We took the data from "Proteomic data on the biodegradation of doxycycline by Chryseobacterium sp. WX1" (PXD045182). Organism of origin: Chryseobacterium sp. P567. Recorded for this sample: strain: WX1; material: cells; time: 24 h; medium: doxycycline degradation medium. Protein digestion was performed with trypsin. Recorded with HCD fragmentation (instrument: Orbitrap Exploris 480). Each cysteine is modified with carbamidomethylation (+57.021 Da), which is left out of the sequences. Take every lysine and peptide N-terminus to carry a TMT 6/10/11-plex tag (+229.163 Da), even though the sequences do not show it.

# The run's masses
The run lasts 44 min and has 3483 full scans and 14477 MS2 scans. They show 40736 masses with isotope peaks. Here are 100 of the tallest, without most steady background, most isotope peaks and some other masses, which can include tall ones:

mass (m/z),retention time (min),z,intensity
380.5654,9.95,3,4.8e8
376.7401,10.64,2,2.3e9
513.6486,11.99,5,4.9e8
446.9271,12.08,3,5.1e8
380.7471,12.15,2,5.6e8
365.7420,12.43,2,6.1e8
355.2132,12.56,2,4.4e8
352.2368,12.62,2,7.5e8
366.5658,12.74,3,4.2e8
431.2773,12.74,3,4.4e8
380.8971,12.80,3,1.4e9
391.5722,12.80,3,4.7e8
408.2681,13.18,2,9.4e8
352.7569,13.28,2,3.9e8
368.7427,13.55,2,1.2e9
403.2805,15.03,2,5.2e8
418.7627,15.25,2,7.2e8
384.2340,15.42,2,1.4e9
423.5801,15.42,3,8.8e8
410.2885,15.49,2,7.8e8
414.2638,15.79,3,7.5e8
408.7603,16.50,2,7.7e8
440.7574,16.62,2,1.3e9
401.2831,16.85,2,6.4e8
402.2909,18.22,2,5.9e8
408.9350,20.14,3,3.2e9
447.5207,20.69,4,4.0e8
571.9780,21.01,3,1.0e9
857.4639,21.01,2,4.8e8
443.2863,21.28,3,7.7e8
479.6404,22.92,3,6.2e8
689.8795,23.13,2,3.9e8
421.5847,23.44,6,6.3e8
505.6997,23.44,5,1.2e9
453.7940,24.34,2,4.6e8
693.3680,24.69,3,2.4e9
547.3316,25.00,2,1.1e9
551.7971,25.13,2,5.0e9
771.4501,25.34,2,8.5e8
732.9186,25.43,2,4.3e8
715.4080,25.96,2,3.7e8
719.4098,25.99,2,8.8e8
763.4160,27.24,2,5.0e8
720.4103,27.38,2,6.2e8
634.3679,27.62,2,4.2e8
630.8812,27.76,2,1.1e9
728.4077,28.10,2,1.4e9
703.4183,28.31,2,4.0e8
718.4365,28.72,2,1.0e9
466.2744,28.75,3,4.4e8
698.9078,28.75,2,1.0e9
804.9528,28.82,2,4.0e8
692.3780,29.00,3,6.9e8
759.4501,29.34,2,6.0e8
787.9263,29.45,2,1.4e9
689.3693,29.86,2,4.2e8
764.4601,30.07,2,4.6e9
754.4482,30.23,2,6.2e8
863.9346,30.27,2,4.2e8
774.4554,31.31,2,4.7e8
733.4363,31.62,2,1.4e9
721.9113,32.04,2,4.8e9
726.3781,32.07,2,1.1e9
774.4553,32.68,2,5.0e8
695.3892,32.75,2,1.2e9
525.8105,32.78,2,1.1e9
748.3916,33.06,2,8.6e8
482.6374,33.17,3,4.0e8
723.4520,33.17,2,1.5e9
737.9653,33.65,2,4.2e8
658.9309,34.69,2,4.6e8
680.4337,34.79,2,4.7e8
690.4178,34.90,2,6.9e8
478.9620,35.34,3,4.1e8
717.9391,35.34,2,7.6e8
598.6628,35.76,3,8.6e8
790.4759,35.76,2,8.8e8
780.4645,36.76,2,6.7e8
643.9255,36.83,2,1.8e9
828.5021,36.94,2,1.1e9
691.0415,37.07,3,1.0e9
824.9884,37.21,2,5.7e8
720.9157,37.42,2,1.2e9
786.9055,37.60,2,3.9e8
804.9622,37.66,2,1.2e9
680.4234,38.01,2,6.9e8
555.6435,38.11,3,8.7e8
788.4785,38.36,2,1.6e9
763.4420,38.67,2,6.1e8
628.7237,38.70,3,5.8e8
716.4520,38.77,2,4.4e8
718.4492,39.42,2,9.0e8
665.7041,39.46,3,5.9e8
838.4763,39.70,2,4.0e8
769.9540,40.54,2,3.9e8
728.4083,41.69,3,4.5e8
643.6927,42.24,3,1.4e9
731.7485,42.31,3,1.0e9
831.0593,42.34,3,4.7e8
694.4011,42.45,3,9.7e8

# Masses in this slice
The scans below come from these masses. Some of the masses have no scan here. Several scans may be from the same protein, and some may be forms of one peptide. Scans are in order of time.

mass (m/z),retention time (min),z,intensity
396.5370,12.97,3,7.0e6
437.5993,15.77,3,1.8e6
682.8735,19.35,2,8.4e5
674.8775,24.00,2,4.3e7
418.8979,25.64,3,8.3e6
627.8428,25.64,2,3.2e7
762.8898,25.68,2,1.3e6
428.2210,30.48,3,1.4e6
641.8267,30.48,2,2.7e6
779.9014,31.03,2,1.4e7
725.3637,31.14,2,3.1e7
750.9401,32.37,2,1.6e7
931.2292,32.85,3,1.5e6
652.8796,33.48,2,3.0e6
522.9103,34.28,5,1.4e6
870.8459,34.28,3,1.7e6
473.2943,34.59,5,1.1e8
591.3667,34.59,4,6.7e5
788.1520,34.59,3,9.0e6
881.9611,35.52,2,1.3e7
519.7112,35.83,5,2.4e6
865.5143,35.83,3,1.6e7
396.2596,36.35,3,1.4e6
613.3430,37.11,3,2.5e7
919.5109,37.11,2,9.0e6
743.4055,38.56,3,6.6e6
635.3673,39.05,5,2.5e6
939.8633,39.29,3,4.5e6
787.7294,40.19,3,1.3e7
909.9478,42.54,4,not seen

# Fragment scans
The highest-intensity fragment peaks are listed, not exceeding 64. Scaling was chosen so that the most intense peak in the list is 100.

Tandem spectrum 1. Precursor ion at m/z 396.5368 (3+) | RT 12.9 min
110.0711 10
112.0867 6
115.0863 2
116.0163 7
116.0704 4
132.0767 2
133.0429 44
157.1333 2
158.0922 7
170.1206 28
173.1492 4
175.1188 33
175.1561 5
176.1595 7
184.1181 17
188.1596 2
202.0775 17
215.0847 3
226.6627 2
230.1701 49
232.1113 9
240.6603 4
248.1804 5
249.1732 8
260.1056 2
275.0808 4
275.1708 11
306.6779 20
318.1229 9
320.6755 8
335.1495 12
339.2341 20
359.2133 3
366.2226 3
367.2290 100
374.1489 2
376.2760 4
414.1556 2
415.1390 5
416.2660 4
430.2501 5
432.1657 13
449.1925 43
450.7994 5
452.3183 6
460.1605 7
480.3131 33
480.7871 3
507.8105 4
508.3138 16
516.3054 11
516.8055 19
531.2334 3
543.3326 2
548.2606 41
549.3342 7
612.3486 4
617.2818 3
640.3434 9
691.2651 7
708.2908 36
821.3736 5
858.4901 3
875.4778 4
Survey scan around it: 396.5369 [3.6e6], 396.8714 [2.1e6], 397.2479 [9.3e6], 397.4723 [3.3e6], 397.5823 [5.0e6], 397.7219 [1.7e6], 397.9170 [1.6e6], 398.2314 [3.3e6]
Peak labels: 175.12 (y1+ +R); 335.15 (y2+ +C); 449.19 (y3+ +N); 548.26 (y4+ +V); 708.29 (y5+ +C); 821.37 (y6+ +L); 367.23 (b1+ +H); 184.12 (b1++); 480.31 (b2+ +L); 240.66 (b2++); 640.34 (b3+ +C); 320.68 (b3++); 158.09 (y1-NH3+); 318.12 (y2-NH3+); 432.17 (y3-NH3+); 531.23 (y4-NH3+); 691.27 (y5-NH3+); 339.23 (a1+); 452.32 (a2+); 612.35 (a3+); 232.11 (int(CV-CO)); 260.11 (int(CV)); 275.08 (int(NC)); 374.15 (int(CVN)); 110.07 (immonium H); 112.09 (immonium R-NH3); 133.04 (immonium C(cam)); 230.17 (whole tag)
Proposed sequence: HLCVNCR (confidence 0.99)

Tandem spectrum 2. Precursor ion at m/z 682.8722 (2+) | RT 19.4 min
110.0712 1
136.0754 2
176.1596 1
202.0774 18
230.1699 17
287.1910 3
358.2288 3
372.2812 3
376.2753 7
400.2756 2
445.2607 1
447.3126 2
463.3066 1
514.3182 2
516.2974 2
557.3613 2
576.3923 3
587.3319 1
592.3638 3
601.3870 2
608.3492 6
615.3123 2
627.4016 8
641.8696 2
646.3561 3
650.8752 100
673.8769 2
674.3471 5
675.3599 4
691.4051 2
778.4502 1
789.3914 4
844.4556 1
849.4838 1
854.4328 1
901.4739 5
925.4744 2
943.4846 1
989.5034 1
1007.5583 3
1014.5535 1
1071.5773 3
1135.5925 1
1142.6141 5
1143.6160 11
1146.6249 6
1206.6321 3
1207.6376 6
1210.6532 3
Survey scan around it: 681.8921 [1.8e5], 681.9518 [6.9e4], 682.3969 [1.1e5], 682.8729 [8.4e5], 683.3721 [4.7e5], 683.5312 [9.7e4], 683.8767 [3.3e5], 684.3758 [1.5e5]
Peak labels: 376.28 (y1+ +K); 447.31 (y2+ +A); 691.41 (y4+ +PM[Oxidation]); 287.19 (b1+ +G); 400.28 (b2+ +I); 514.32 (b4+ +GG); 674.35 (b5+ +C); 627.40 (y4-CH4SO+); 844.46 (y6-CH4SO+); 901.47 (y7-CH4SO+); 1014.55 (y8-CH4SO+); 854.43 (b7-CH4SO+); 925.47 (b8-CH4SO+); 372.28 (a2+); 646.36 (a5+); 650.88 (prec-CH4SO++); 230.17 (whole tag)
Proposed sequence: GIGGCPM[Oxidation]AK (confidence 0.90)

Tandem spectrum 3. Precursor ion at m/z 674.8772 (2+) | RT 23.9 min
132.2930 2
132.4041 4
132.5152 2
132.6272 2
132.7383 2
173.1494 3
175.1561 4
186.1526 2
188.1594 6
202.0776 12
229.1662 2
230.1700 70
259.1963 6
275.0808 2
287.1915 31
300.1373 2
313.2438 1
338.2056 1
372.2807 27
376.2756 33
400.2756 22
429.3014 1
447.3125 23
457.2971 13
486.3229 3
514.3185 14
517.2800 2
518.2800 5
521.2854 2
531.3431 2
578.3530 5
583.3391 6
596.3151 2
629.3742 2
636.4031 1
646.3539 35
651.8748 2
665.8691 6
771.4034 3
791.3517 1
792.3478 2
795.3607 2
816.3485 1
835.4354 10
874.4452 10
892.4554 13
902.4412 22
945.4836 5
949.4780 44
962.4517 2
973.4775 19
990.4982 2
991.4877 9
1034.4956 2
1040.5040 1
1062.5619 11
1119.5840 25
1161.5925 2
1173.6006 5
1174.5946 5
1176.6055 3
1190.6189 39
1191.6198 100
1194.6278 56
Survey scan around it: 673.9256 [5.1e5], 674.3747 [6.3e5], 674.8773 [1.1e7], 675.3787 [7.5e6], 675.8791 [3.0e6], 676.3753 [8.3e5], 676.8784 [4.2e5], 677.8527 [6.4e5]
Against scan 2, the neutral mass is about 15.99 Da lighter. The peaks in common include that scan's b1+, b2+, b4+, y1+ and y2+.
Peak labels: 376.28 (y1+ +K); 447.31 (y2+ +A); 578.35 (y3+ +M); 338.21 (y4++ +P); 835.44 (y5+ +C); 892.46 (y6+ +G); 949.48 (y7+ +G); 1062.56 (y8+ +I); 287.19 (b1+ +G); 400.28 (b2+ +I); 457.30 (b3+ +G); 514.32 (b4+ +G); 771.40 (b6+ +CP); 902.44 (b7+ +M); 973.48 (b8+ +A); 259.20 (a1+); 372.28 (a2+); 429.30 (a3+); 486.32 (a4+); 874.45 (a7+); 945.48 (a8+); 665.87 (prec-H2O++); 275.08 (int(GGC)); 300.14 (int(PMA)); 230.17 (whole tag)
Proposed sequence: GIGGCPMAK (confidence 0.99)

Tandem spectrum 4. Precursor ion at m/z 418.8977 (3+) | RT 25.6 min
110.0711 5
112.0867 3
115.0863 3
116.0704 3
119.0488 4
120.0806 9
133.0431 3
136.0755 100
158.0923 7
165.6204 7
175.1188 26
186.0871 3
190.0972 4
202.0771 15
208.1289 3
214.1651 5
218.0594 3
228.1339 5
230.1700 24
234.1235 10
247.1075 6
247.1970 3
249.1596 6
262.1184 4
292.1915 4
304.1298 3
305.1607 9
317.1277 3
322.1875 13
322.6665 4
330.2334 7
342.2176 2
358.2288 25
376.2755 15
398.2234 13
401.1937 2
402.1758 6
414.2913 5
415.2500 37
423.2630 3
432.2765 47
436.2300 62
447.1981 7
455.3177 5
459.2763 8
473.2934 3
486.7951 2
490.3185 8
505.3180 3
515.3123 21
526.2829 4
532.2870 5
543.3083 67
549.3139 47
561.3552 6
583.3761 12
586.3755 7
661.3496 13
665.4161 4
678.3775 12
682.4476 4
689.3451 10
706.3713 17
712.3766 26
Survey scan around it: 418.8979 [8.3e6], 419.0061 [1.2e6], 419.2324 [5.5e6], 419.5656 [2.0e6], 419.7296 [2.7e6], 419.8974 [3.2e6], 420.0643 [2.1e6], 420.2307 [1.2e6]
Peak labels: 175.12 (y1+ +R); 322.19 (y2+ +F); 436.23 (y3+ +N); 549.31 (y4+ +L); 712.38 (y5+ +Y); 358.23 (b1+ +Q); 415.25 (b2+ +G); 543.31 (b3+ +Q); 706.37 (b4+ +Y); 158.09 (y1-NH3+); 305.16 (y2-NH3+); 532.29 (y4-NH3+); 398.22 (b2-NH3+); 526.28 (b3-NH3+); 689.35 (b4-NH3+); 330.23 (a1+); 515.31 (a3+); 678.38 (a4+); 186.09 (int(GQ)); 228.13 (int(LN)); 234.12 (int(NF-CO)); 262.12 (int(NF)); 112.09 (immonium R-NH3); 120.08 (immonium F); 136.08 (immonium Y); 230.17 (whole tag)
Proposed sequence: QGQYLNFR (confidence 0.99)

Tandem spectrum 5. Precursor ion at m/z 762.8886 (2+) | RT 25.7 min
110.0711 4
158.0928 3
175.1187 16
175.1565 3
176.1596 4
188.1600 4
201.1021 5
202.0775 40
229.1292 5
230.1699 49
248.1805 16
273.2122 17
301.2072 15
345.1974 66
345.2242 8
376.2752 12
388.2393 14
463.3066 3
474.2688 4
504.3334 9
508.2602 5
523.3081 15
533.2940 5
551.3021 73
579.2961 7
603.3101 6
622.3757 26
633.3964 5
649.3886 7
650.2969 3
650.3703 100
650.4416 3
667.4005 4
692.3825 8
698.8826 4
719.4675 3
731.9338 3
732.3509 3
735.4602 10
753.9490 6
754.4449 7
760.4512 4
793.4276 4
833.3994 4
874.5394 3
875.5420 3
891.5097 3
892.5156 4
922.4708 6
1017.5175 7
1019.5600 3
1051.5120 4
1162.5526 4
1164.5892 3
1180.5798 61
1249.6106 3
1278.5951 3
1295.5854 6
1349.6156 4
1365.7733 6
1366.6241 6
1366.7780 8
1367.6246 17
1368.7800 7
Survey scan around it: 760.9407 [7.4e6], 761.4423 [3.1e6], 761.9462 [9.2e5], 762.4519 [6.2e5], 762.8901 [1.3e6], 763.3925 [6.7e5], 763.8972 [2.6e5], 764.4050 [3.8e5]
Peak labels: 175.12 (y1+ +R); 345.22 (y3+ +VA); 474.27 (y4+ +E); 603.31 (y5+ +E); 732.35 (y6+ +E); 833.40 (y7+ +T); 1017.52 (y9+ +AL); 345.20 (b1+ +N[Deamidated]); 508.26 (b2+ +Y); 579.30 (b3+ +A); 692.38 (b4+ +L); 793.43 (b5+ +T); 922.47 (b6+ +E); 1051.51 (b7+ +E); 158.09 (y1-NH3+); 229.13 (y2-NH3+); 1162.55 (b8-H2O+); 551.30 (a3+); 230.17 (whole tag)
Proposed sequence: N[Deamidated]YALTEEEVAR (confidence 0.99)

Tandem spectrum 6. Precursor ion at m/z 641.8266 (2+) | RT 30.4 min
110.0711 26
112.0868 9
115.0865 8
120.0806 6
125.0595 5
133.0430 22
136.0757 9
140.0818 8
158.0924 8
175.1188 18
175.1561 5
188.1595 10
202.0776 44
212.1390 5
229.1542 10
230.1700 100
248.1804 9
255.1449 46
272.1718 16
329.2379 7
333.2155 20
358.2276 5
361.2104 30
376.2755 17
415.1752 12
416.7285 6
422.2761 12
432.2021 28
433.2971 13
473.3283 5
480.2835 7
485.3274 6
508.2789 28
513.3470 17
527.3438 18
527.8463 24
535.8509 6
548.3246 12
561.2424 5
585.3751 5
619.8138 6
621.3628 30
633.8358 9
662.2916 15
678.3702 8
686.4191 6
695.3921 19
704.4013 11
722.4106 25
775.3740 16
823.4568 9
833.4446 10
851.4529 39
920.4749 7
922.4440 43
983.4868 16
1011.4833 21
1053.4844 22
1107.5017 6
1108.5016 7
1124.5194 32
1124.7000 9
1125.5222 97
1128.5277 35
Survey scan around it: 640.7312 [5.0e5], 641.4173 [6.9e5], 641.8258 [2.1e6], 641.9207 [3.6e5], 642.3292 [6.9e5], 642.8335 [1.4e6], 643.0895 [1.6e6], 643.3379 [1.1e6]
Peak labels: 175.12 (y1+ +R); 272.17 (y2+ +P); 432.20 (y3+ +C); 561.24 (y4+ +E); 662.29 (y5+ +T); 775.37 (y6+ +L); 922.44 (y7+ +F); 361.21 (b1+ +M); 508.28 (b2+ +F); 621.36 (b3+ +L); 722.41 (b4+ +T); 851.45 (b5+ +E); 1011.48 (b6+ +C); 158.09 (y1-NH3+); 255.14 (y2-NH3+); 415.18 (y3-NH3+); 704.40 (b4-H2O+); 833.44 (b5-H2O+); 333.22 (a1+); 480.28 (a2+); 823.46 (a5+); 983.49 (a6+); 112.09 (immonium R-NH3); 120.08 (immonium F); 133.04 (immonium C(cam)); 230.17 (whole tag)
Proposed sequence: MFLTECPR (confidence 0.99)

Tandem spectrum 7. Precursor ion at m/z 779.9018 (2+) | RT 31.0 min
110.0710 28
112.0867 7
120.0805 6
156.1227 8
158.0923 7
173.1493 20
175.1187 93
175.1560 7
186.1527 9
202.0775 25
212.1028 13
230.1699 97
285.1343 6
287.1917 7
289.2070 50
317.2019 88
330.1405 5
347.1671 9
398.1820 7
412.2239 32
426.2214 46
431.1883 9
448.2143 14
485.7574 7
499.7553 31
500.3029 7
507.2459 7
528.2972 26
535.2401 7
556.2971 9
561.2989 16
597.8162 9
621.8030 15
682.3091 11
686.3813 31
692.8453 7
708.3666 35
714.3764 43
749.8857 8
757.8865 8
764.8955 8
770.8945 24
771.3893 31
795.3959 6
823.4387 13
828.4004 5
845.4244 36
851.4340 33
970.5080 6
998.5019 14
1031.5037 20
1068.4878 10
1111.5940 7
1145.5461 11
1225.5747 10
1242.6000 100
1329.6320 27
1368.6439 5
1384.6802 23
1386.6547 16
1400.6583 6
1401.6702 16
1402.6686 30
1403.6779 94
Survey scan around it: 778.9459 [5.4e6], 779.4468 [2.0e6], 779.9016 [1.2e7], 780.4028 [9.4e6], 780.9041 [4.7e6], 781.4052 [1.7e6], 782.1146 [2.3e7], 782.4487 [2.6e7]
Peak labels: 175.12 (y1+ +R); 347.17 (y3+ +GD); 448.21 (y4+ +T); 561.30 (y5+ +L); 708.37 (y6+ +F); 845.42 (y7+ +H); 1031.50 (y8+ +W); 1145.55 (y9+ +N); 1242.60 (y10+ +P); 621.80 (y10++); 317.20 (b1+ +S); 528.30 (b3+ +PN); 714.38 (b4+ +W); 851.43 (b5+ +H); 426.22 (b5++); 998.50 (b6+ +F); 499.76 (b6++); 1111.59 (b7+ +L); 556.30 (b7++); 1384.68 (b10+ +TGD); 692.85 (b10++); 158.09 (y1-NH3+); 330.14 (y3-NH3+); 431.19 (y4-NH3+); 828.40 (y7-NH3+); 507.25 (y8-H2O++); 1225.57 (y10-NH3+); 597.82 (b8-H2O++); 289.21 (a1+); 500.30 (a3+); 686.38 (a4+); 823.44 (a5+); 970.51 (a6+); 770.89 (prec-H2O++); 771.39 (prec-NH3++); 212.10 (int(PN)); 285.13 (int(HF)); 398.18 (int(PNW)); 535.24 (int(PNWH)); 682.31 (int(PNWHF)); 795.40 (int(PNWHFL)); 110.07 (immonium H); 112.09 (immonium R-NH3); 120.08 (immonium F); 230.17 (whole tag)
Proposed sequence: SPNWHFLTGDR (confidence 0.99)

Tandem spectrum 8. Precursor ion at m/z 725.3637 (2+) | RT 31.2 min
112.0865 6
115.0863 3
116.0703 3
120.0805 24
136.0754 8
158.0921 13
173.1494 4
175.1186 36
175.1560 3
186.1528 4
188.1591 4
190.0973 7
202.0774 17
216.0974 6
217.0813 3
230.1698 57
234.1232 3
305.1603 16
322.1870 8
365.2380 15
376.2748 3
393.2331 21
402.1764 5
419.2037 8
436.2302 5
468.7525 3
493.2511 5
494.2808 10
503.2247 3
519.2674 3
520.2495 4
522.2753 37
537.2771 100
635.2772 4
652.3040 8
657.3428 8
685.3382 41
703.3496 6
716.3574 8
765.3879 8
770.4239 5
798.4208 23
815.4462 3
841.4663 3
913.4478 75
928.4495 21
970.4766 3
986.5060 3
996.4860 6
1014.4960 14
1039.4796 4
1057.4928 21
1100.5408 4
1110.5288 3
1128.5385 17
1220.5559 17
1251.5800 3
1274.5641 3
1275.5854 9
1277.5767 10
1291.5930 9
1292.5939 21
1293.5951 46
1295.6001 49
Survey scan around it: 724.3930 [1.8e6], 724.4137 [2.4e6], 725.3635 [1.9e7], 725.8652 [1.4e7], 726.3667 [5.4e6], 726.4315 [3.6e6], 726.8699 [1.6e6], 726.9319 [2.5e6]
Peak labels: 175.12 (y1+ +R); 322.19 (y2+ +F); 436.23 (y3+ +N); 537.28 (y4+ +T); 652.30 (y5+ +D); 765.39 (y6+ +L); 928.45 (y7+ +Y); 1057.49 (y8+ +E); 393.23 (b1+ +Y); 522.28 (b2+ +E); 685.34 (b3+ +Y); 798.42 (b4+ +L); 913.45 (b5+ +D); 1014.50 (b6+ +T); 1128.54 (b7+ +N); 158.09 (y1-NH3+); 305.16 (y2-NH3+); 419.20 (y3-NH3+); 519.27 (y4-H2O+); 520.25 (y4-NH3+); 635.28 (y5-NH3+); 1039.48 (y8-H2O+); 996.49 (b6-H2O+); 1110.53 (b7-H2O+); 365.24 (a1+); 494.28 (a2+); 657.34 (a3+); 770.42 (a4+); 986.51 (a6+); 1100.54 (a7+); 716.36 (prec-H2O++); 216.10 (int(TN)); 217.08 (int(DT)); 112.09 (immonium R-NH3); 120.08 (immonium F); 136.08 (immonium Y); 230.17 (whole tag)
Proposed sequence: YEYLDTNFR (confidence 0.99)

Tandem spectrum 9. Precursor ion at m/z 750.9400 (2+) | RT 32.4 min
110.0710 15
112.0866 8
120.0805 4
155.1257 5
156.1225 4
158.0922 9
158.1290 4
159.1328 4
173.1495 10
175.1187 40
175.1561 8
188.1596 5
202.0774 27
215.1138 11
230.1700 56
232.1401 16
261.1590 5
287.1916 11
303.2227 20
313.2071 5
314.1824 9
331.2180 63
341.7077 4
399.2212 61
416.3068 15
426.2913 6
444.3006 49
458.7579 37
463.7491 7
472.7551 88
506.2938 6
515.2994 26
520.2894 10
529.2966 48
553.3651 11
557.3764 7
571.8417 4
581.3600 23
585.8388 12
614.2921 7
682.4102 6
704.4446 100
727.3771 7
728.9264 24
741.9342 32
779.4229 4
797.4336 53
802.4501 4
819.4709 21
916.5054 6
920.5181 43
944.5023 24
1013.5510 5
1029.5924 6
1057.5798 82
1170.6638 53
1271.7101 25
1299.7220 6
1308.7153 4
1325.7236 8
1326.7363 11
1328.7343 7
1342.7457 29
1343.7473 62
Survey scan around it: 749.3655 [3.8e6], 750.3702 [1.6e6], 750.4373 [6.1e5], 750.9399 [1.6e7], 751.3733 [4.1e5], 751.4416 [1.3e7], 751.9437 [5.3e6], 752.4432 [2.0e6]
Peak labels: 175.12 (y1+ +R); 232.14 (y2+ +G); 557.38 (y5+ +IIV); 704.44 (y6+ +F); 819.47 (y7+ +D); 920.52 (y8+ +T); 331.22 (b1+ +T); 444.30 (b2+ +L); 581.36 (b3+ +H); 682.41 (b4+ +T); 797.43 (b5+ +D); 399.22 (b5++); 944.50 (b6+ +F); 472.76 (b6++); 1057.58 (b7+ +I); 529.30 (b7++); 1170.66 (b8+ +I); 585.84 (b8++); 158.09 (y1-NH3+); 215.11 (y2-NH3+); 314.18 (y3-NH3+); 802.45 (y7-NH3+); 426.29 (b2-H2O+); 779.42 (b5-H2O+); 463.75 (b6-H2O++); 520.29 (b7-H2O++); 303.22 (a1+); 416.31 (a2+); 553.37 (a3+); 916.51 (a6+); 1029.59 (a7+); 741.93 (prec-H2O++); 261.16 (int(FI)); 110.07 (immonium H); 112.09 (immonium R-NH3); 120.08 (immonium F); 230.17 (whole tag)
Proposed sequence: TLHTDFIIVGR (confidence 0.99)

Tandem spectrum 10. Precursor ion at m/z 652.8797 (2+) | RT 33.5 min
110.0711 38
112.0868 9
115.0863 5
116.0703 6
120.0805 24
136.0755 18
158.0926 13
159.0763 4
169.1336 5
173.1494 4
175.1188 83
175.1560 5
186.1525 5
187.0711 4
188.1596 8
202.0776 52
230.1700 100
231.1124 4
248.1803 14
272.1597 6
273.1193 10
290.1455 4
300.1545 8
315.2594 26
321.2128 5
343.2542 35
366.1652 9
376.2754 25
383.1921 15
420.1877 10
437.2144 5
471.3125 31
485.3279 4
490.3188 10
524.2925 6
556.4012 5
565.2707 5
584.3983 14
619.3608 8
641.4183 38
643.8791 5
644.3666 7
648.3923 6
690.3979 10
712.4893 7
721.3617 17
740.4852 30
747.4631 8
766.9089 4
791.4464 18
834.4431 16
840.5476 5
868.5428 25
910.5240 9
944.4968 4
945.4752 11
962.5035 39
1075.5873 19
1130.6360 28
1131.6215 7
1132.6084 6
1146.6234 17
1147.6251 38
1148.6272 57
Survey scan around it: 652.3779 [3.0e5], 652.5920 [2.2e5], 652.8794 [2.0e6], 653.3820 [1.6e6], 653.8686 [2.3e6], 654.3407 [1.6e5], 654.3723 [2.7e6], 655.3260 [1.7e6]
Peak labels: 175.12 (y1+ +R); 290.15 (y2+ +D); 437.21 (y3+ +F); 565.27 (y4+ +Q); 721.36 (y6+ +GV); 834.44 (y7+ +L); 962.50 (y8+ +Q); 343.25 (b1+ +I); 471.31 (b2+ +Q); 584.40 (b3+ +L); 641.42 (b4+ +G); 740.49 (b5+ +V); 868.54 (b6+ +Q); 1130.64 (b8+ +FD); 158.09 (y1-NH3+); 273.12 (y2-NH3+); 420.19 (y3-NH3+); 944.50 (y8-H2O+); 945.48 (y8-NH3+); 315.26 (a1+); 556.40 (a3+); 712.49 (a5+); 840.55 (a6+); 643.88 (prec-H2O++); 644.37 (prec-NH3++); 112.09 (immonium R-NH3); 120.08 (immonium F); 230.17 (whole tag)
Proposed sequence: IQLGVQFDR (confidence 0.99)

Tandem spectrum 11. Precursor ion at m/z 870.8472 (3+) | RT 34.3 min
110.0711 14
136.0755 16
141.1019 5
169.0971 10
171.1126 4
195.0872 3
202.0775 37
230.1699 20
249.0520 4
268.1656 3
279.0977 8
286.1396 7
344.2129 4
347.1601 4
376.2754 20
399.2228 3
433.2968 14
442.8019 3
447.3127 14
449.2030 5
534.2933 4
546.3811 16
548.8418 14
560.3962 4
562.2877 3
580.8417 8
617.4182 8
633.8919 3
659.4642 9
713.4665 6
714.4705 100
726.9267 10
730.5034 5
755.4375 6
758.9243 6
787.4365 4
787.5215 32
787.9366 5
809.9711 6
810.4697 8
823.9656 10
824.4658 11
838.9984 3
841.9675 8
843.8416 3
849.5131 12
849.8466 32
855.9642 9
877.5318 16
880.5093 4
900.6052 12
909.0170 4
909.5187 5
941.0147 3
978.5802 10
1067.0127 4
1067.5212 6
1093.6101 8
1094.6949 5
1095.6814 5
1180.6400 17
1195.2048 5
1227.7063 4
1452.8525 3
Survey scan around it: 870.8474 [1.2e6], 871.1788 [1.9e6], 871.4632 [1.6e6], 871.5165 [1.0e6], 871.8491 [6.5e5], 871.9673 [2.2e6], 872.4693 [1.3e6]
Peak labels: 376.28 (y1+ +K); 433.30 (y2+ +G); 546.38 (y3+ +L); 659.46 (y4+ +I); 730.50 (y5+ +A); 787.52 (y6+ +G); 900.61 (y7+ +I); 1094.69 (y9+ +GH); 580.84 (b6++); 758.92 (b10++); 787.44 (b11++ +G); 855.96 (b12++ +H); 941.01 (b14++ +IG); 1452.85 (b10-CH4SO+); 849.51 (prec-CH4SO+++); 286.14 (int(DAV)); 110.07 (immonium H); 230.17 (whole tag); 787.94 (b11++ iso1); 849.85 (prec-CH4SO+++ iso1)
Proposed sequence: TM[Oxidation]IKPDAVADGHIGAILGK (confidence 0.98)

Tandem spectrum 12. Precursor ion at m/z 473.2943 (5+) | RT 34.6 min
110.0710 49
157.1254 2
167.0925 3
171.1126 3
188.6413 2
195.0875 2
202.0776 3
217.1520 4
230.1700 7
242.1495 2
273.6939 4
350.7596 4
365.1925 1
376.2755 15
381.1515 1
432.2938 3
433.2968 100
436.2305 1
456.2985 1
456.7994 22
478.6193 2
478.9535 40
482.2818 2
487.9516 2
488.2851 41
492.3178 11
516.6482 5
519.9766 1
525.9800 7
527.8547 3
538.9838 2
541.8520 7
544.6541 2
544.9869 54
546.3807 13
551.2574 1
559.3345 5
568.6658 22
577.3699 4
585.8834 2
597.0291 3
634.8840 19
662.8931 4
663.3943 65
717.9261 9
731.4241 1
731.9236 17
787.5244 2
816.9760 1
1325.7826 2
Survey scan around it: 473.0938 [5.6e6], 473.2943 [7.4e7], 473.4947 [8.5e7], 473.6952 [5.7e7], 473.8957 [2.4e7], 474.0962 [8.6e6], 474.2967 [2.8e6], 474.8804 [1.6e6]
Relative to scan 11, this peptide measures about 248.08 Da lighter. Recurring here: that scan's y1+, y2+, y3+ and y6+. Shifted by that mass, divided by the ion's charge: scan 11's b6++ to 456.80 (b4++ here), b10++ to 634.88 (b8++ here), b11++ to 663.39 (b9++ here), b12++ to 731.92 (b10++ here), b14++ to 816.98 (b12++ here).
Peak labels: 376.28 (y1+ +K); 188.64 (y1++); 433.30 (y2+ +G); 217.15 (y2++); 546.38 (y3+ +L); 273.69 (y3++); 787.52 (y6+ +GAI); 350.76 (b2++ +IK); 456.80 (b4++ +PD); 492.32 (b5++ +A); 541.85 (b6++ +V); 577.37 (b7++ +A); 634.88 (b8++ +D); 1325.78 (b9+ +G); 663.39 (b9++); 731.92 (b10++ +H); 488.29 (b10+++); 525.98 (b11+++ +I); 816.98 (b12++ +G); 544.99 (b12+++); 568.67 (b13+++ +A); 167.09 (int(GH-CO)); 171.11 (int(AV)); 195.09 (int(GH)); 242.15 (int(AVA)); 365.19 (int(GHIG)); 381.15 (int(ADGH)); 110.07 (immonium H); 230.17 (whole tag)
Proposed sequence: IKPDAVADGHIGAILGK (confidence 0.99)

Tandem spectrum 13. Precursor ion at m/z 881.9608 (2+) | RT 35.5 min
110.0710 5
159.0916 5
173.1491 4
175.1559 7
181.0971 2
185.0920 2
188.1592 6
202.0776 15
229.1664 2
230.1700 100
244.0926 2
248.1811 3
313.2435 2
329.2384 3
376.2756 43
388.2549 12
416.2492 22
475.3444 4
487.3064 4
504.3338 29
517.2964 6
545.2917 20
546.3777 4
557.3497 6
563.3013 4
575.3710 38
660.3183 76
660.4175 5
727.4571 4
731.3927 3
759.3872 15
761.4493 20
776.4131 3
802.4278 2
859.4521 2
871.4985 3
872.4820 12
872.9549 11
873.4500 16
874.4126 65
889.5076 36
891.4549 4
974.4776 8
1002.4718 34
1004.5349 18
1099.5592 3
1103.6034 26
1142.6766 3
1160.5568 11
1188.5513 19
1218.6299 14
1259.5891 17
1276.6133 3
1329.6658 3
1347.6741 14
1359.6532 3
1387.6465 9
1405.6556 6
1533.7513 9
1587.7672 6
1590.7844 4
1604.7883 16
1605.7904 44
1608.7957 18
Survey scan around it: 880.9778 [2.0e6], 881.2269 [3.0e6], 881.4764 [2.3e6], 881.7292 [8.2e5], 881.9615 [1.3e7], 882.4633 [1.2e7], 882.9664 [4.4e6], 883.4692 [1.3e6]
Peak labels: 376.28 (y1+ +K); 504.33 (y2+ +Q); 575.37 (y3+ +A); 761.45 (y4+ +W); 889.51 (y5+ +Q); 1004.53 (y6+ +D); 1103.60 (y7+ +V); 1218.63 (y8+ +D); 1347.67 (y9+ +E); 416.25 (b1+ +W); 545.29 (b2+ +E); 660.32 (b3+ +D); 759.39 (b4+ +V); 874.41 (b5+ +D); 1002.47 (b6+ +Q); 1188.55 (b7+ +W); 1259.59 (b8+ +A); 1387.65 (b9+ +Q); 487.31 (y2-NH3+); 872.48 (y5-NH3+); 1329.67 (y9-H2O+); 388.25 (a1+); 517.30 (a2+); 731.39 (a4+); 974.48 (a6+); 1160.56 (a7+); 1359.65 (a9+); 872.95 (prec-H2O++); 873.45 (prec-NH3++); 244.09 (int(DQ)); 159.09 (immonium W); 230.17 (whole tag)
Proposed sequence: WEDVDQWAQK (confidence 0.99)

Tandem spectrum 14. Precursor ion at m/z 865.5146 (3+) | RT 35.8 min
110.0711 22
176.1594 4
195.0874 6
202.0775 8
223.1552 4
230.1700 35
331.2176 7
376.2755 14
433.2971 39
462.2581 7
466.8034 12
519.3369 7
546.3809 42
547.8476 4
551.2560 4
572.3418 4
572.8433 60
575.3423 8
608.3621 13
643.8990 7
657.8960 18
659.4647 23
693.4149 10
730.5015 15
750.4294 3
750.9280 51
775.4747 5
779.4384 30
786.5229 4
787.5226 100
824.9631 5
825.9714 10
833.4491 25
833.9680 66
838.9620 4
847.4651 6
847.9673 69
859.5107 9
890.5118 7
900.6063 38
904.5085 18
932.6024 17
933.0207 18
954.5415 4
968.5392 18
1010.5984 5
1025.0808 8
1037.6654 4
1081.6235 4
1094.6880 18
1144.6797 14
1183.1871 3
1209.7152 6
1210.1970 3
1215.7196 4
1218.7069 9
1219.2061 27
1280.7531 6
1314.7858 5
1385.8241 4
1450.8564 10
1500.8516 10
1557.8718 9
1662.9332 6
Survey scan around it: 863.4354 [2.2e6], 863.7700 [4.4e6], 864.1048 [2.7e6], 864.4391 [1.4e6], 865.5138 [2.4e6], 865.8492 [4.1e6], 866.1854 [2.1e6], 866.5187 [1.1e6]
Compared with scan 11, the neutral mass is about 16.00 Da lighter. The peaks in common include that scan's y1+, y2+, y3+, y4+, y5+, y6+, y7+ and y9+. Shifted by that mass, divided by the ion's charge: scan 11's b6++ to 572.84, b10++ to 750.93, b11++ to 779.44, b12++ to 847.97, b14++ to 933.02.
Peak labels: 376.28 (y1+ +K); 433.30 (y2+ +G); 546.38 (y3+ +L); 659.46 (y4+ +I); 730.50 (y5+ +A); 787.52 (y6+ +G); 900.61 (y7+ +I); 1037.67 (y8+ +H); 519.34 (y8++); 1094.69 (y9+ +G); 547.85 (y9++); 1209.72 (y10+ +D); 1280.75 (y11+ +A); 1450.86 (y13+ +AV); 1662.93 (y15+ +PD); 1010.60 (y16++ +K); 331.22 (b1+ +T); 462.26 (b2+ +M); 575.34 (b3+ +I); 932.60 (b4+ +K); 466.80 (b4++); 1144.68 (b6+ +PD); 572.84 (b6++); 1215.72 (b7+ +A); 608.36 (b7++); 1314.79 (b8+ +V); 657.90 (b8++); 1385.82 (b9+ +A); 693.41 (b9++); 1500.85 (b10+ +D); 750.93 (b10++); 1557.87 (b11+ +G); 779.44 (b11++); 847.97 (b12++ +H); 904.51 (b13++ +I); 933.02 (b14++ +G); 968.54 (b15++ +A); 1025.08 (b16++ +I); 1081.62 (b17++ +L); 838.96 (b12-H2O++); 859.51 (prec-H2O+++); 195.09 (int(GH)); 110.07 (immonium H); 230.17 (whole tag)
Proposed sequence: TMIKPDAVADGHIGAILGK (confidence 0.99)

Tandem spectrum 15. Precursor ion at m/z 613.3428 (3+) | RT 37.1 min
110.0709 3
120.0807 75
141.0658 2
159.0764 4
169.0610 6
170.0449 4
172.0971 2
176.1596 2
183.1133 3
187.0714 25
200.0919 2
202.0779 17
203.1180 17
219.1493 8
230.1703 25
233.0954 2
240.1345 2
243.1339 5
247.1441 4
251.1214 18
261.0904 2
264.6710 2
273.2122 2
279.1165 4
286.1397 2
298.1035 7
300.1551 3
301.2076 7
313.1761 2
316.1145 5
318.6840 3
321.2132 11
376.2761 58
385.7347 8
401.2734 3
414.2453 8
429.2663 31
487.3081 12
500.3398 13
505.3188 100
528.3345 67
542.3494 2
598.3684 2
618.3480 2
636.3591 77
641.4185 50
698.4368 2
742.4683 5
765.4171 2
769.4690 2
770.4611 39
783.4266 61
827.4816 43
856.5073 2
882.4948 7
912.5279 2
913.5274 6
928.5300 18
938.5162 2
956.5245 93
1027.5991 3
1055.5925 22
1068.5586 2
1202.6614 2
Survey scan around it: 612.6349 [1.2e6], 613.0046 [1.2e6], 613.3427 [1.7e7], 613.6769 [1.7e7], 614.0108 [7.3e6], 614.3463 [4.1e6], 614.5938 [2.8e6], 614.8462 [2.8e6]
Peak labels: 376.28 (y1+ +K); 505.32 (y2+ +E); 636.36 (y3+ +M); 318.68 (y3++); 783.43 (y4+ +F); 882.49 (y5+ +V); 1068.56 (y7+ +GE); 301.21 (b1+ +A); 429.27 (b2+ +Q); 528.33 (b3+ +V); 641.42 (b4+ +L); 770.46 (b5+ +E); 827.48 (b6+ +G); 956.52 (b7+ +E); 1055.59 (b8+ +V); 1202.66 (b9+ +F); 487.31 (y2-H2O+); 618.35 (y3-H2O+); 765.42 (y4-H2O+); 938.52 (b7-H2O+); 273.21 (a1+); 401.27 (a2+); 500.34 (a3+); 742.47 (a5+); 928.53 (a7+); 1027.60 (a8+); 159.08 (int(EG-CO)); 169.06 (int(EG-H2O)); 187.07 (int(EG)); 219.15 (int(VF-CO)); 233.10 (int(ME-CO)); 243.13 (int(LE)); 247.14 (int(VF)); 251.12 (int(FM-CO)); 261.09 (int(ME)); 279.12 (int(FM)); 286.14 (int(GEV)); 298.10 (int(EGE-H2O)); 300.16 (int(LEG)); 316.11 (int(EGE)); 120.08 (immonium F); 230.17 (whole tag)
Proposed sequence: AQVLEGEVFMEK (confidence 0.99)

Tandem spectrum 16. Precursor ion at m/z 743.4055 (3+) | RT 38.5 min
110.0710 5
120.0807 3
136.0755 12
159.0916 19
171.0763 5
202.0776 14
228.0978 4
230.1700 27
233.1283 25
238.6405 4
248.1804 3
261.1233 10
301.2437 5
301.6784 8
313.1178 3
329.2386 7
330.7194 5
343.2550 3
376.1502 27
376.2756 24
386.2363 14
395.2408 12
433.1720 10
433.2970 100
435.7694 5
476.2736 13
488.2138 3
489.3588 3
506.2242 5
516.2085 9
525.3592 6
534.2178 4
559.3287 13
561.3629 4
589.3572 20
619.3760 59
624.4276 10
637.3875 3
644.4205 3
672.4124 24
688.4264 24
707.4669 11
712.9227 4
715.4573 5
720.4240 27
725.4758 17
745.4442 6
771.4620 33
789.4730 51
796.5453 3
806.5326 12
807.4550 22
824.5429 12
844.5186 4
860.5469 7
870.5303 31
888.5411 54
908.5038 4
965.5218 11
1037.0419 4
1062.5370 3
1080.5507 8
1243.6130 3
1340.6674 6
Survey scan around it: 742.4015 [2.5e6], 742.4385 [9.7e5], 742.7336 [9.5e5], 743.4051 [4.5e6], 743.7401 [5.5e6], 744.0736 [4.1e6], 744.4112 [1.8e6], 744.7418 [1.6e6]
Peak labels: 376.28 (y1+ +K); 433.30 (y2+ +G); 619.38 (y3+ +W); 720.42 (y4+ +T); 807.46 (y5+ +S); 908.50 (y6+ +T); 965.52 (y7+ +G); 1080.55 (y8+ +D); 1243.61 (y9+ +Y); 1340.67 (y10+ +P); 329.24 (b1+ +V); 476.27 (b2+ +M[Oxidation]); 589.36 (b3+ +L); 688.43 (b4+ +V); 789.47 (b5+ +T); 888.54 (b6+ +V); 301.68 (y3-NH3++); 1062.54 (y8-H2O+); 525.36 (b3-CH4SO+); 624.43 (b4-CH4SO+); 725.48 (b5-CH4SO+); 771.46 (b5-H2O+); 824.54 (b6-CH4SO+); 870.53 (b6-H2O+); 301.24 (a1+); 561.36 (a3+); 860.55 (a6+); 233.13 (int(PY-CO)); 261.12 (int(PY)); 376.15 (int(PYD)); 433.17 (int(PYDG)); 534.22 (int(PYDGT)); 136.08 (immonium Y); 159.09 (immonium W); 230.17 (whole tag)
Proposed sequence: VM[Oxidation]LVTVPYDGTSTWGK (confidence 0.99)

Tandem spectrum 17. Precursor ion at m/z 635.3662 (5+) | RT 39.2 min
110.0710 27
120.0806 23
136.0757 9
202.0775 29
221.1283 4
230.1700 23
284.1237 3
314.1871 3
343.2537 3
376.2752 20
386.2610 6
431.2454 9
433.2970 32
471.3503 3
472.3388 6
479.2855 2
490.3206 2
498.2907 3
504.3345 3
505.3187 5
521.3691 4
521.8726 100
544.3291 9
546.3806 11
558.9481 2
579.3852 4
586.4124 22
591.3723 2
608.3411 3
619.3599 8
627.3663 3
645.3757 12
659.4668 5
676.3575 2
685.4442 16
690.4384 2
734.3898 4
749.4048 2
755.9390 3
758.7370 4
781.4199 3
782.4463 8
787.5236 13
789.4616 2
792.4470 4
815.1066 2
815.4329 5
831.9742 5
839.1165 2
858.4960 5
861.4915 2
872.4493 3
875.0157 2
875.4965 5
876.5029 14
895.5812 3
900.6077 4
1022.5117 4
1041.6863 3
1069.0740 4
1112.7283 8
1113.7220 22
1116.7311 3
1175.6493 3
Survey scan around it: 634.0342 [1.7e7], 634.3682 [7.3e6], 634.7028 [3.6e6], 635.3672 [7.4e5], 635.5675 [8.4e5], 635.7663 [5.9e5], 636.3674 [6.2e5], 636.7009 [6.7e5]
Against scan 11, this peptide measures about 562.27 Da heavier. Shared peaks include scan 11's y1+, y2+, y3+, y4+, y6+ and y7+.
Peak labels: 376.28 (y1+ +K); 433.30 (y2+ +G); 546.38 (y3+ +L); 659.47 (y4+ +I); 787.52 (y6+ +GA); 900.61 (y7+ +I); 831.97 (y15++); 431.25 (b2+ +SN); 544.33 (b3+ +I); 645.38 (b4+ +T); 792.45 (b5+ +F); 755.94 (b9++); 815.11 (b19+++); 627.37 (b4-H2O+); 1022.51 (b7-H2O+); 284.12 (int(PDA)); 110.07 (immonium H); 120.08 (immonium F); 230.17 (whole tag)
Proposed sequence: SNITFTM[Oxidation]IKPDAVADGHIGAILGK (confidence 0.99)

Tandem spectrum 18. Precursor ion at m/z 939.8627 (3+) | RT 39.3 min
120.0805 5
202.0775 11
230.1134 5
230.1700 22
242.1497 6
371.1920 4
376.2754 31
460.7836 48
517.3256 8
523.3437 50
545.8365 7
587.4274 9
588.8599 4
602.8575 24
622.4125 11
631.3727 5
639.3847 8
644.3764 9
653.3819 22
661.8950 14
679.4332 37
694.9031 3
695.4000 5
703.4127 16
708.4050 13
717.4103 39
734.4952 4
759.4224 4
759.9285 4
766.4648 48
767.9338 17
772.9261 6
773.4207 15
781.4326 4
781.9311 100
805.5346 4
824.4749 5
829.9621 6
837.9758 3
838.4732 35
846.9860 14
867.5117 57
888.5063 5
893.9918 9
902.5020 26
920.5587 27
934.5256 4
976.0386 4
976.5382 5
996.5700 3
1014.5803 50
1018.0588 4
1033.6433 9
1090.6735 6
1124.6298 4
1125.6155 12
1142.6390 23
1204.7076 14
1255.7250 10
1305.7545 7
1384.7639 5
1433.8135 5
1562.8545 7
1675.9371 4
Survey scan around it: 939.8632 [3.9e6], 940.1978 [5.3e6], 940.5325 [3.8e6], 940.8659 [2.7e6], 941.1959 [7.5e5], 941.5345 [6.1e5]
Peak labels: 376.28 (y1+ +K); 523.34 (y2+ +F); 622.41 (y3+ +V); 679.43 (y4+ +G); 766.46 (y5+ +S); 867.51 (y6+ +T); 1014.58 (y7+ +F); 1142.64 (y8+ +Q); 1255.73 (y9+ +L); 1384.76 (y10+ +E); 587.43 (b1+ +K); 734.50 (b2+ +F); 805.53 (b3+ +A); 920.56 (b4+ +D); 460.78 (b4++); 1033.64 (b5+ +I); 517.33 (b5++); 1090.67 (b6+ +G); 545.84 (b6++); 1204.71 (b7+ +N); 602.86 (b7++); 1305.75 (b8+ +T); 653.38 (b8++); 1433.81 (b9+ +Q); 717.41 (b9++); 1562.85 (b10+ +E); 781.93 (b10++); 1675.94 (b11+ +L); 838.47 (b11++); 902.50 (b12++ +Q); 976.04 (b13++ +F); 996.57 (y7-H2O+); 1124.63 (y8-H2O+); 1125.62 (y8-NH3+); 644.38 (b8-H2O++); 708.41 (b9-H2O++); 772.93 (b10-H2O++); 773.42 (b10-NH3++); 829.96 (b11-NH3++); 893.99 (b12-NH3++); 230.11 (int(TQ)); 242.15 (int(LQ)); 371.19 (int(QEL)); 120.08 (immonium F); 230.17 (whole tag); 976.54 (b13++ iso1)
Proposed sequence: KFADIGNTQELQFTSGVFK (confidence 0.99)

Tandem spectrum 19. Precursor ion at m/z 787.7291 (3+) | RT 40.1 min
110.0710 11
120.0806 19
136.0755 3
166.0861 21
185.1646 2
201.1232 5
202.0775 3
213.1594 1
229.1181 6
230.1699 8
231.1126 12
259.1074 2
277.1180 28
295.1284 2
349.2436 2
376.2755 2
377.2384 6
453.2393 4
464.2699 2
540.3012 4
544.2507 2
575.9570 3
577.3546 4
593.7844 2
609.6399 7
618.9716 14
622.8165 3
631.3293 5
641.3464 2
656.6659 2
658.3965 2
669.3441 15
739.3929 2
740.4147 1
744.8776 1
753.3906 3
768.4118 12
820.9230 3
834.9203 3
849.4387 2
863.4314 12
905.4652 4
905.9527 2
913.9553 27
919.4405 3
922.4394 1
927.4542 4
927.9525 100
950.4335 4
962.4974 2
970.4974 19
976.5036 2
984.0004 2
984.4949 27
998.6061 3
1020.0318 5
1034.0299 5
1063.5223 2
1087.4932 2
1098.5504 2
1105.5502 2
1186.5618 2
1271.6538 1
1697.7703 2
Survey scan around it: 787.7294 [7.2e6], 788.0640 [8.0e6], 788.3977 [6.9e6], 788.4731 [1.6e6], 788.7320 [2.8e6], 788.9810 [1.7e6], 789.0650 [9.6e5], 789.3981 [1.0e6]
Peak labels: 166.09 (y1+ +F); 295.13 (y2+ +E); 377.24 (b1+ +F); 540.30 (b2+ +Y); 669.34 (b3+ +E); 768.41 (b4+ +V); 905.47 (b5+ +H); 453.24 (b5++); 976.50 (b6+ +A); 1105.55 (b7+ +E); 631.33 (b8++ +R); 753.39 (b10++ +PF); 834.92 (b11++ +Y); 863.43 (b12++ +G); 927.95 (b13++ +E); 984.49 (b14++ +L); 1034.03 (b15++ +V); 1098.55 (b16++ +E); 277.12 (y2-H2O+); 622.82 (b8-NH3++); 744.88 (b10-NH3++); 919.44 (b13-NH3++); 349.24 (a1+); 641.35 (a3+); 740.41 (a4+); 185.16 (int(LV-CO)); 201.12 (int(EV-CO)); 213.16 (int(LV)); 229.12 (int(EV)); 110.07 (immonium H); 120.08 (immonium F); 136.08 (immonium Y); 230.17 (whole tag)
Proposed sequence: FYEVHAERPFYGELVEF (confidence 0.99)

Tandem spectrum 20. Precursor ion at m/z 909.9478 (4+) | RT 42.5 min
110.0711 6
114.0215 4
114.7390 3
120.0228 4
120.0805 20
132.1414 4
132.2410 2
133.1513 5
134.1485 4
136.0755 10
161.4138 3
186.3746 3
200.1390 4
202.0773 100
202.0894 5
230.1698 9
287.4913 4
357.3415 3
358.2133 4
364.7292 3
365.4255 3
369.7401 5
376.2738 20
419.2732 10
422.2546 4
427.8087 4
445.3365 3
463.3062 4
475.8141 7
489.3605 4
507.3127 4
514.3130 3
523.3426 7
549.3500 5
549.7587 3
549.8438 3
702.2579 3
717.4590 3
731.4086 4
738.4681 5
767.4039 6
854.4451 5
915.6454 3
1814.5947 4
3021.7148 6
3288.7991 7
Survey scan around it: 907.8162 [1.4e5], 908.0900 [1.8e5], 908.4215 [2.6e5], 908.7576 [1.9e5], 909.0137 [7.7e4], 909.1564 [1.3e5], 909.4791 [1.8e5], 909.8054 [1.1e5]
Peak labels: 376.27 (y1+ +K); 523.34 (y2+ +F); 767.40 (y4+ +DE); 854.45 (y5+ +S); 738.47 (b5+); 120.08 (immonium F); 136.08 (immonium Y); 230.17 (whole tag)
Proposed sequence: VPAIQVLFEYFTAPDEENTEEMSDEFK (confidence 0.60)

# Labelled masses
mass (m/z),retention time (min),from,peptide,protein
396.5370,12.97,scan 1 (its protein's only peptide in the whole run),HLCVNCR,folE (rests on one peptide)
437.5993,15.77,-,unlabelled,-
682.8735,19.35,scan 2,GIGGCPM[Oxidation]AK,Hydroxymethylglutaryl-CoA lyase (A0A1Z3W6E8)
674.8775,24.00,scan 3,GIGGCPMAK,Hydroxymethylglutaryl-CoA lyase (A0A1Z3W6E8)
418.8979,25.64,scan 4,QGQYLNFR,2Fe-2S iron-sulfur cluster binding domain-containing protein (A0A411DSN3)
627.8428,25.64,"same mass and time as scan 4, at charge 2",QGQYLNFR,2Fe-2S iron-sulfur cluster binding domain-containing protein (A0A411DSN3)
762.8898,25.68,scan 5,N[Deamidated]YALTEEEVAR,2Fe-2S iron-sulfur cluster binding domain-containing protein (A0A411DSN3)
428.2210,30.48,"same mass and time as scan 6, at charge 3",MFLTECPR,Hydroxymethylglutaryl-CoA lyase (A0A1Z3W6E8)
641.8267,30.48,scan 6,MFLTECPR,Hydroxymethylglutaryl-CoA lyase (A0A1Z3W6E8)
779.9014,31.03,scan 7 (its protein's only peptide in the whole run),SPNWHFLTGDR,a variant or close relative of SCO family protein (A0A411DU77) (rests on one peptide)
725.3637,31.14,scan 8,YEYLDTNFR,Porin (A0AAD0YVI4)
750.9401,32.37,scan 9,TLHTDFIIVGR,pyrE
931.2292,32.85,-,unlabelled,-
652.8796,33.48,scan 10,IQLGVQFDR,Porin (A0AAD0YVI4)
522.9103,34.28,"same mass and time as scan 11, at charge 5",TM[Oxidation]IKPDAVADGHIGAILGK,ndk
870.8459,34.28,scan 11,TM[Oxidation]IKPDAVADGHIGAILGK,ndk
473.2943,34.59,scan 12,IKPDAVADGHIGAILGK,ndk
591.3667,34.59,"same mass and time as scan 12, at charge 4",IKPDAVADGHIGAILGK,ndk
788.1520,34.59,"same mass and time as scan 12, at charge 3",IKPDAVADGHIGAILGK,ndk
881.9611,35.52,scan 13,WEDVDQWAQK,a variant or close relative of Hydroxymethylglutaryl-CoA lyase (A0A1Z3W6E8)
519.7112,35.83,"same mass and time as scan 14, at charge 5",TMIKPDAVADGHIGAILGK,ndk
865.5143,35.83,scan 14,TMIKPDAVADGHIGAILGK,ndk
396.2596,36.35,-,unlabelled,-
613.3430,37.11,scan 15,AQVLEGEVFMEK,2Fe-2S iron-sulfur cluster binding domain-containing protein (A0A411DSN3)
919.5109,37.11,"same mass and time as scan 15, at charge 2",AQVLEGEVFMEK,2Fe-2S iron-sulfur cluster binding domain-containing protein (A0A411DSN3)
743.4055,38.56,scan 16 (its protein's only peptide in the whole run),VM[Oxidation]LVTVPYDGTSTWGK,speB (rests on one peptide)
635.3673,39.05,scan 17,SNITFTM[Oxidation]IKPDAVADGHIGAILGK,ndk
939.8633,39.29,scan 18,KFADIGNTQELQFTSGVFK,pyrE
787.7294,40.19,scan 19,FYEVHAERPFYGELVEF,ndk
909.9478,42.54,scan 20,VPAIQVLFEYFTAPDEENTEEMSDEFK (uncertain),"2Fe-2S iron-sulfur cluster binding domain-containing protein (A0A411DSN3), if the peptide is right"

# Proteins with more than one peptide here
- Scans 2, 3, 6 and 13: 3 peptides of Hydroxymethylglutaryl-CoA lyase (EG352_15390, A0A1Z3W6E8, Chryseobacterium indologenes) or of its close relatives.
- Scans 4, 5 and 15: 3 peptides of 2Fe-2S iron-sulfur cluster binding domain-containing protein (EU348_20020, A0A411DSN3, Chryseobacterium indologenes). These scans cover residues 38-45 and 318-340 of its 361 residues. Scan 20 may belong here too.
- Scans 8 and 10: 2 peptides of Porin (EG352_09905, A0AAD0YVI4, Chryseobacterium indologenes). These scans cover residues 323-331 and 356-364 of its 388 residues.
- Scans 9 and 18: 2 peptides of Orotate phosphoribosyltransferase (pyrE, A0A411DKJ6, Chryseobacterium indologenes). These scans cover residues 297-315 and 415-425 of its 459 residues.
- Scans 11, 12, 14, 17 and 19: 4 peptides of Nucleoside diphosphate kinase (ndk, A0A0N0IW66, Chryseobacterium indologenes). These scans cover residues 2-25 and 49-65 of its 138 residues.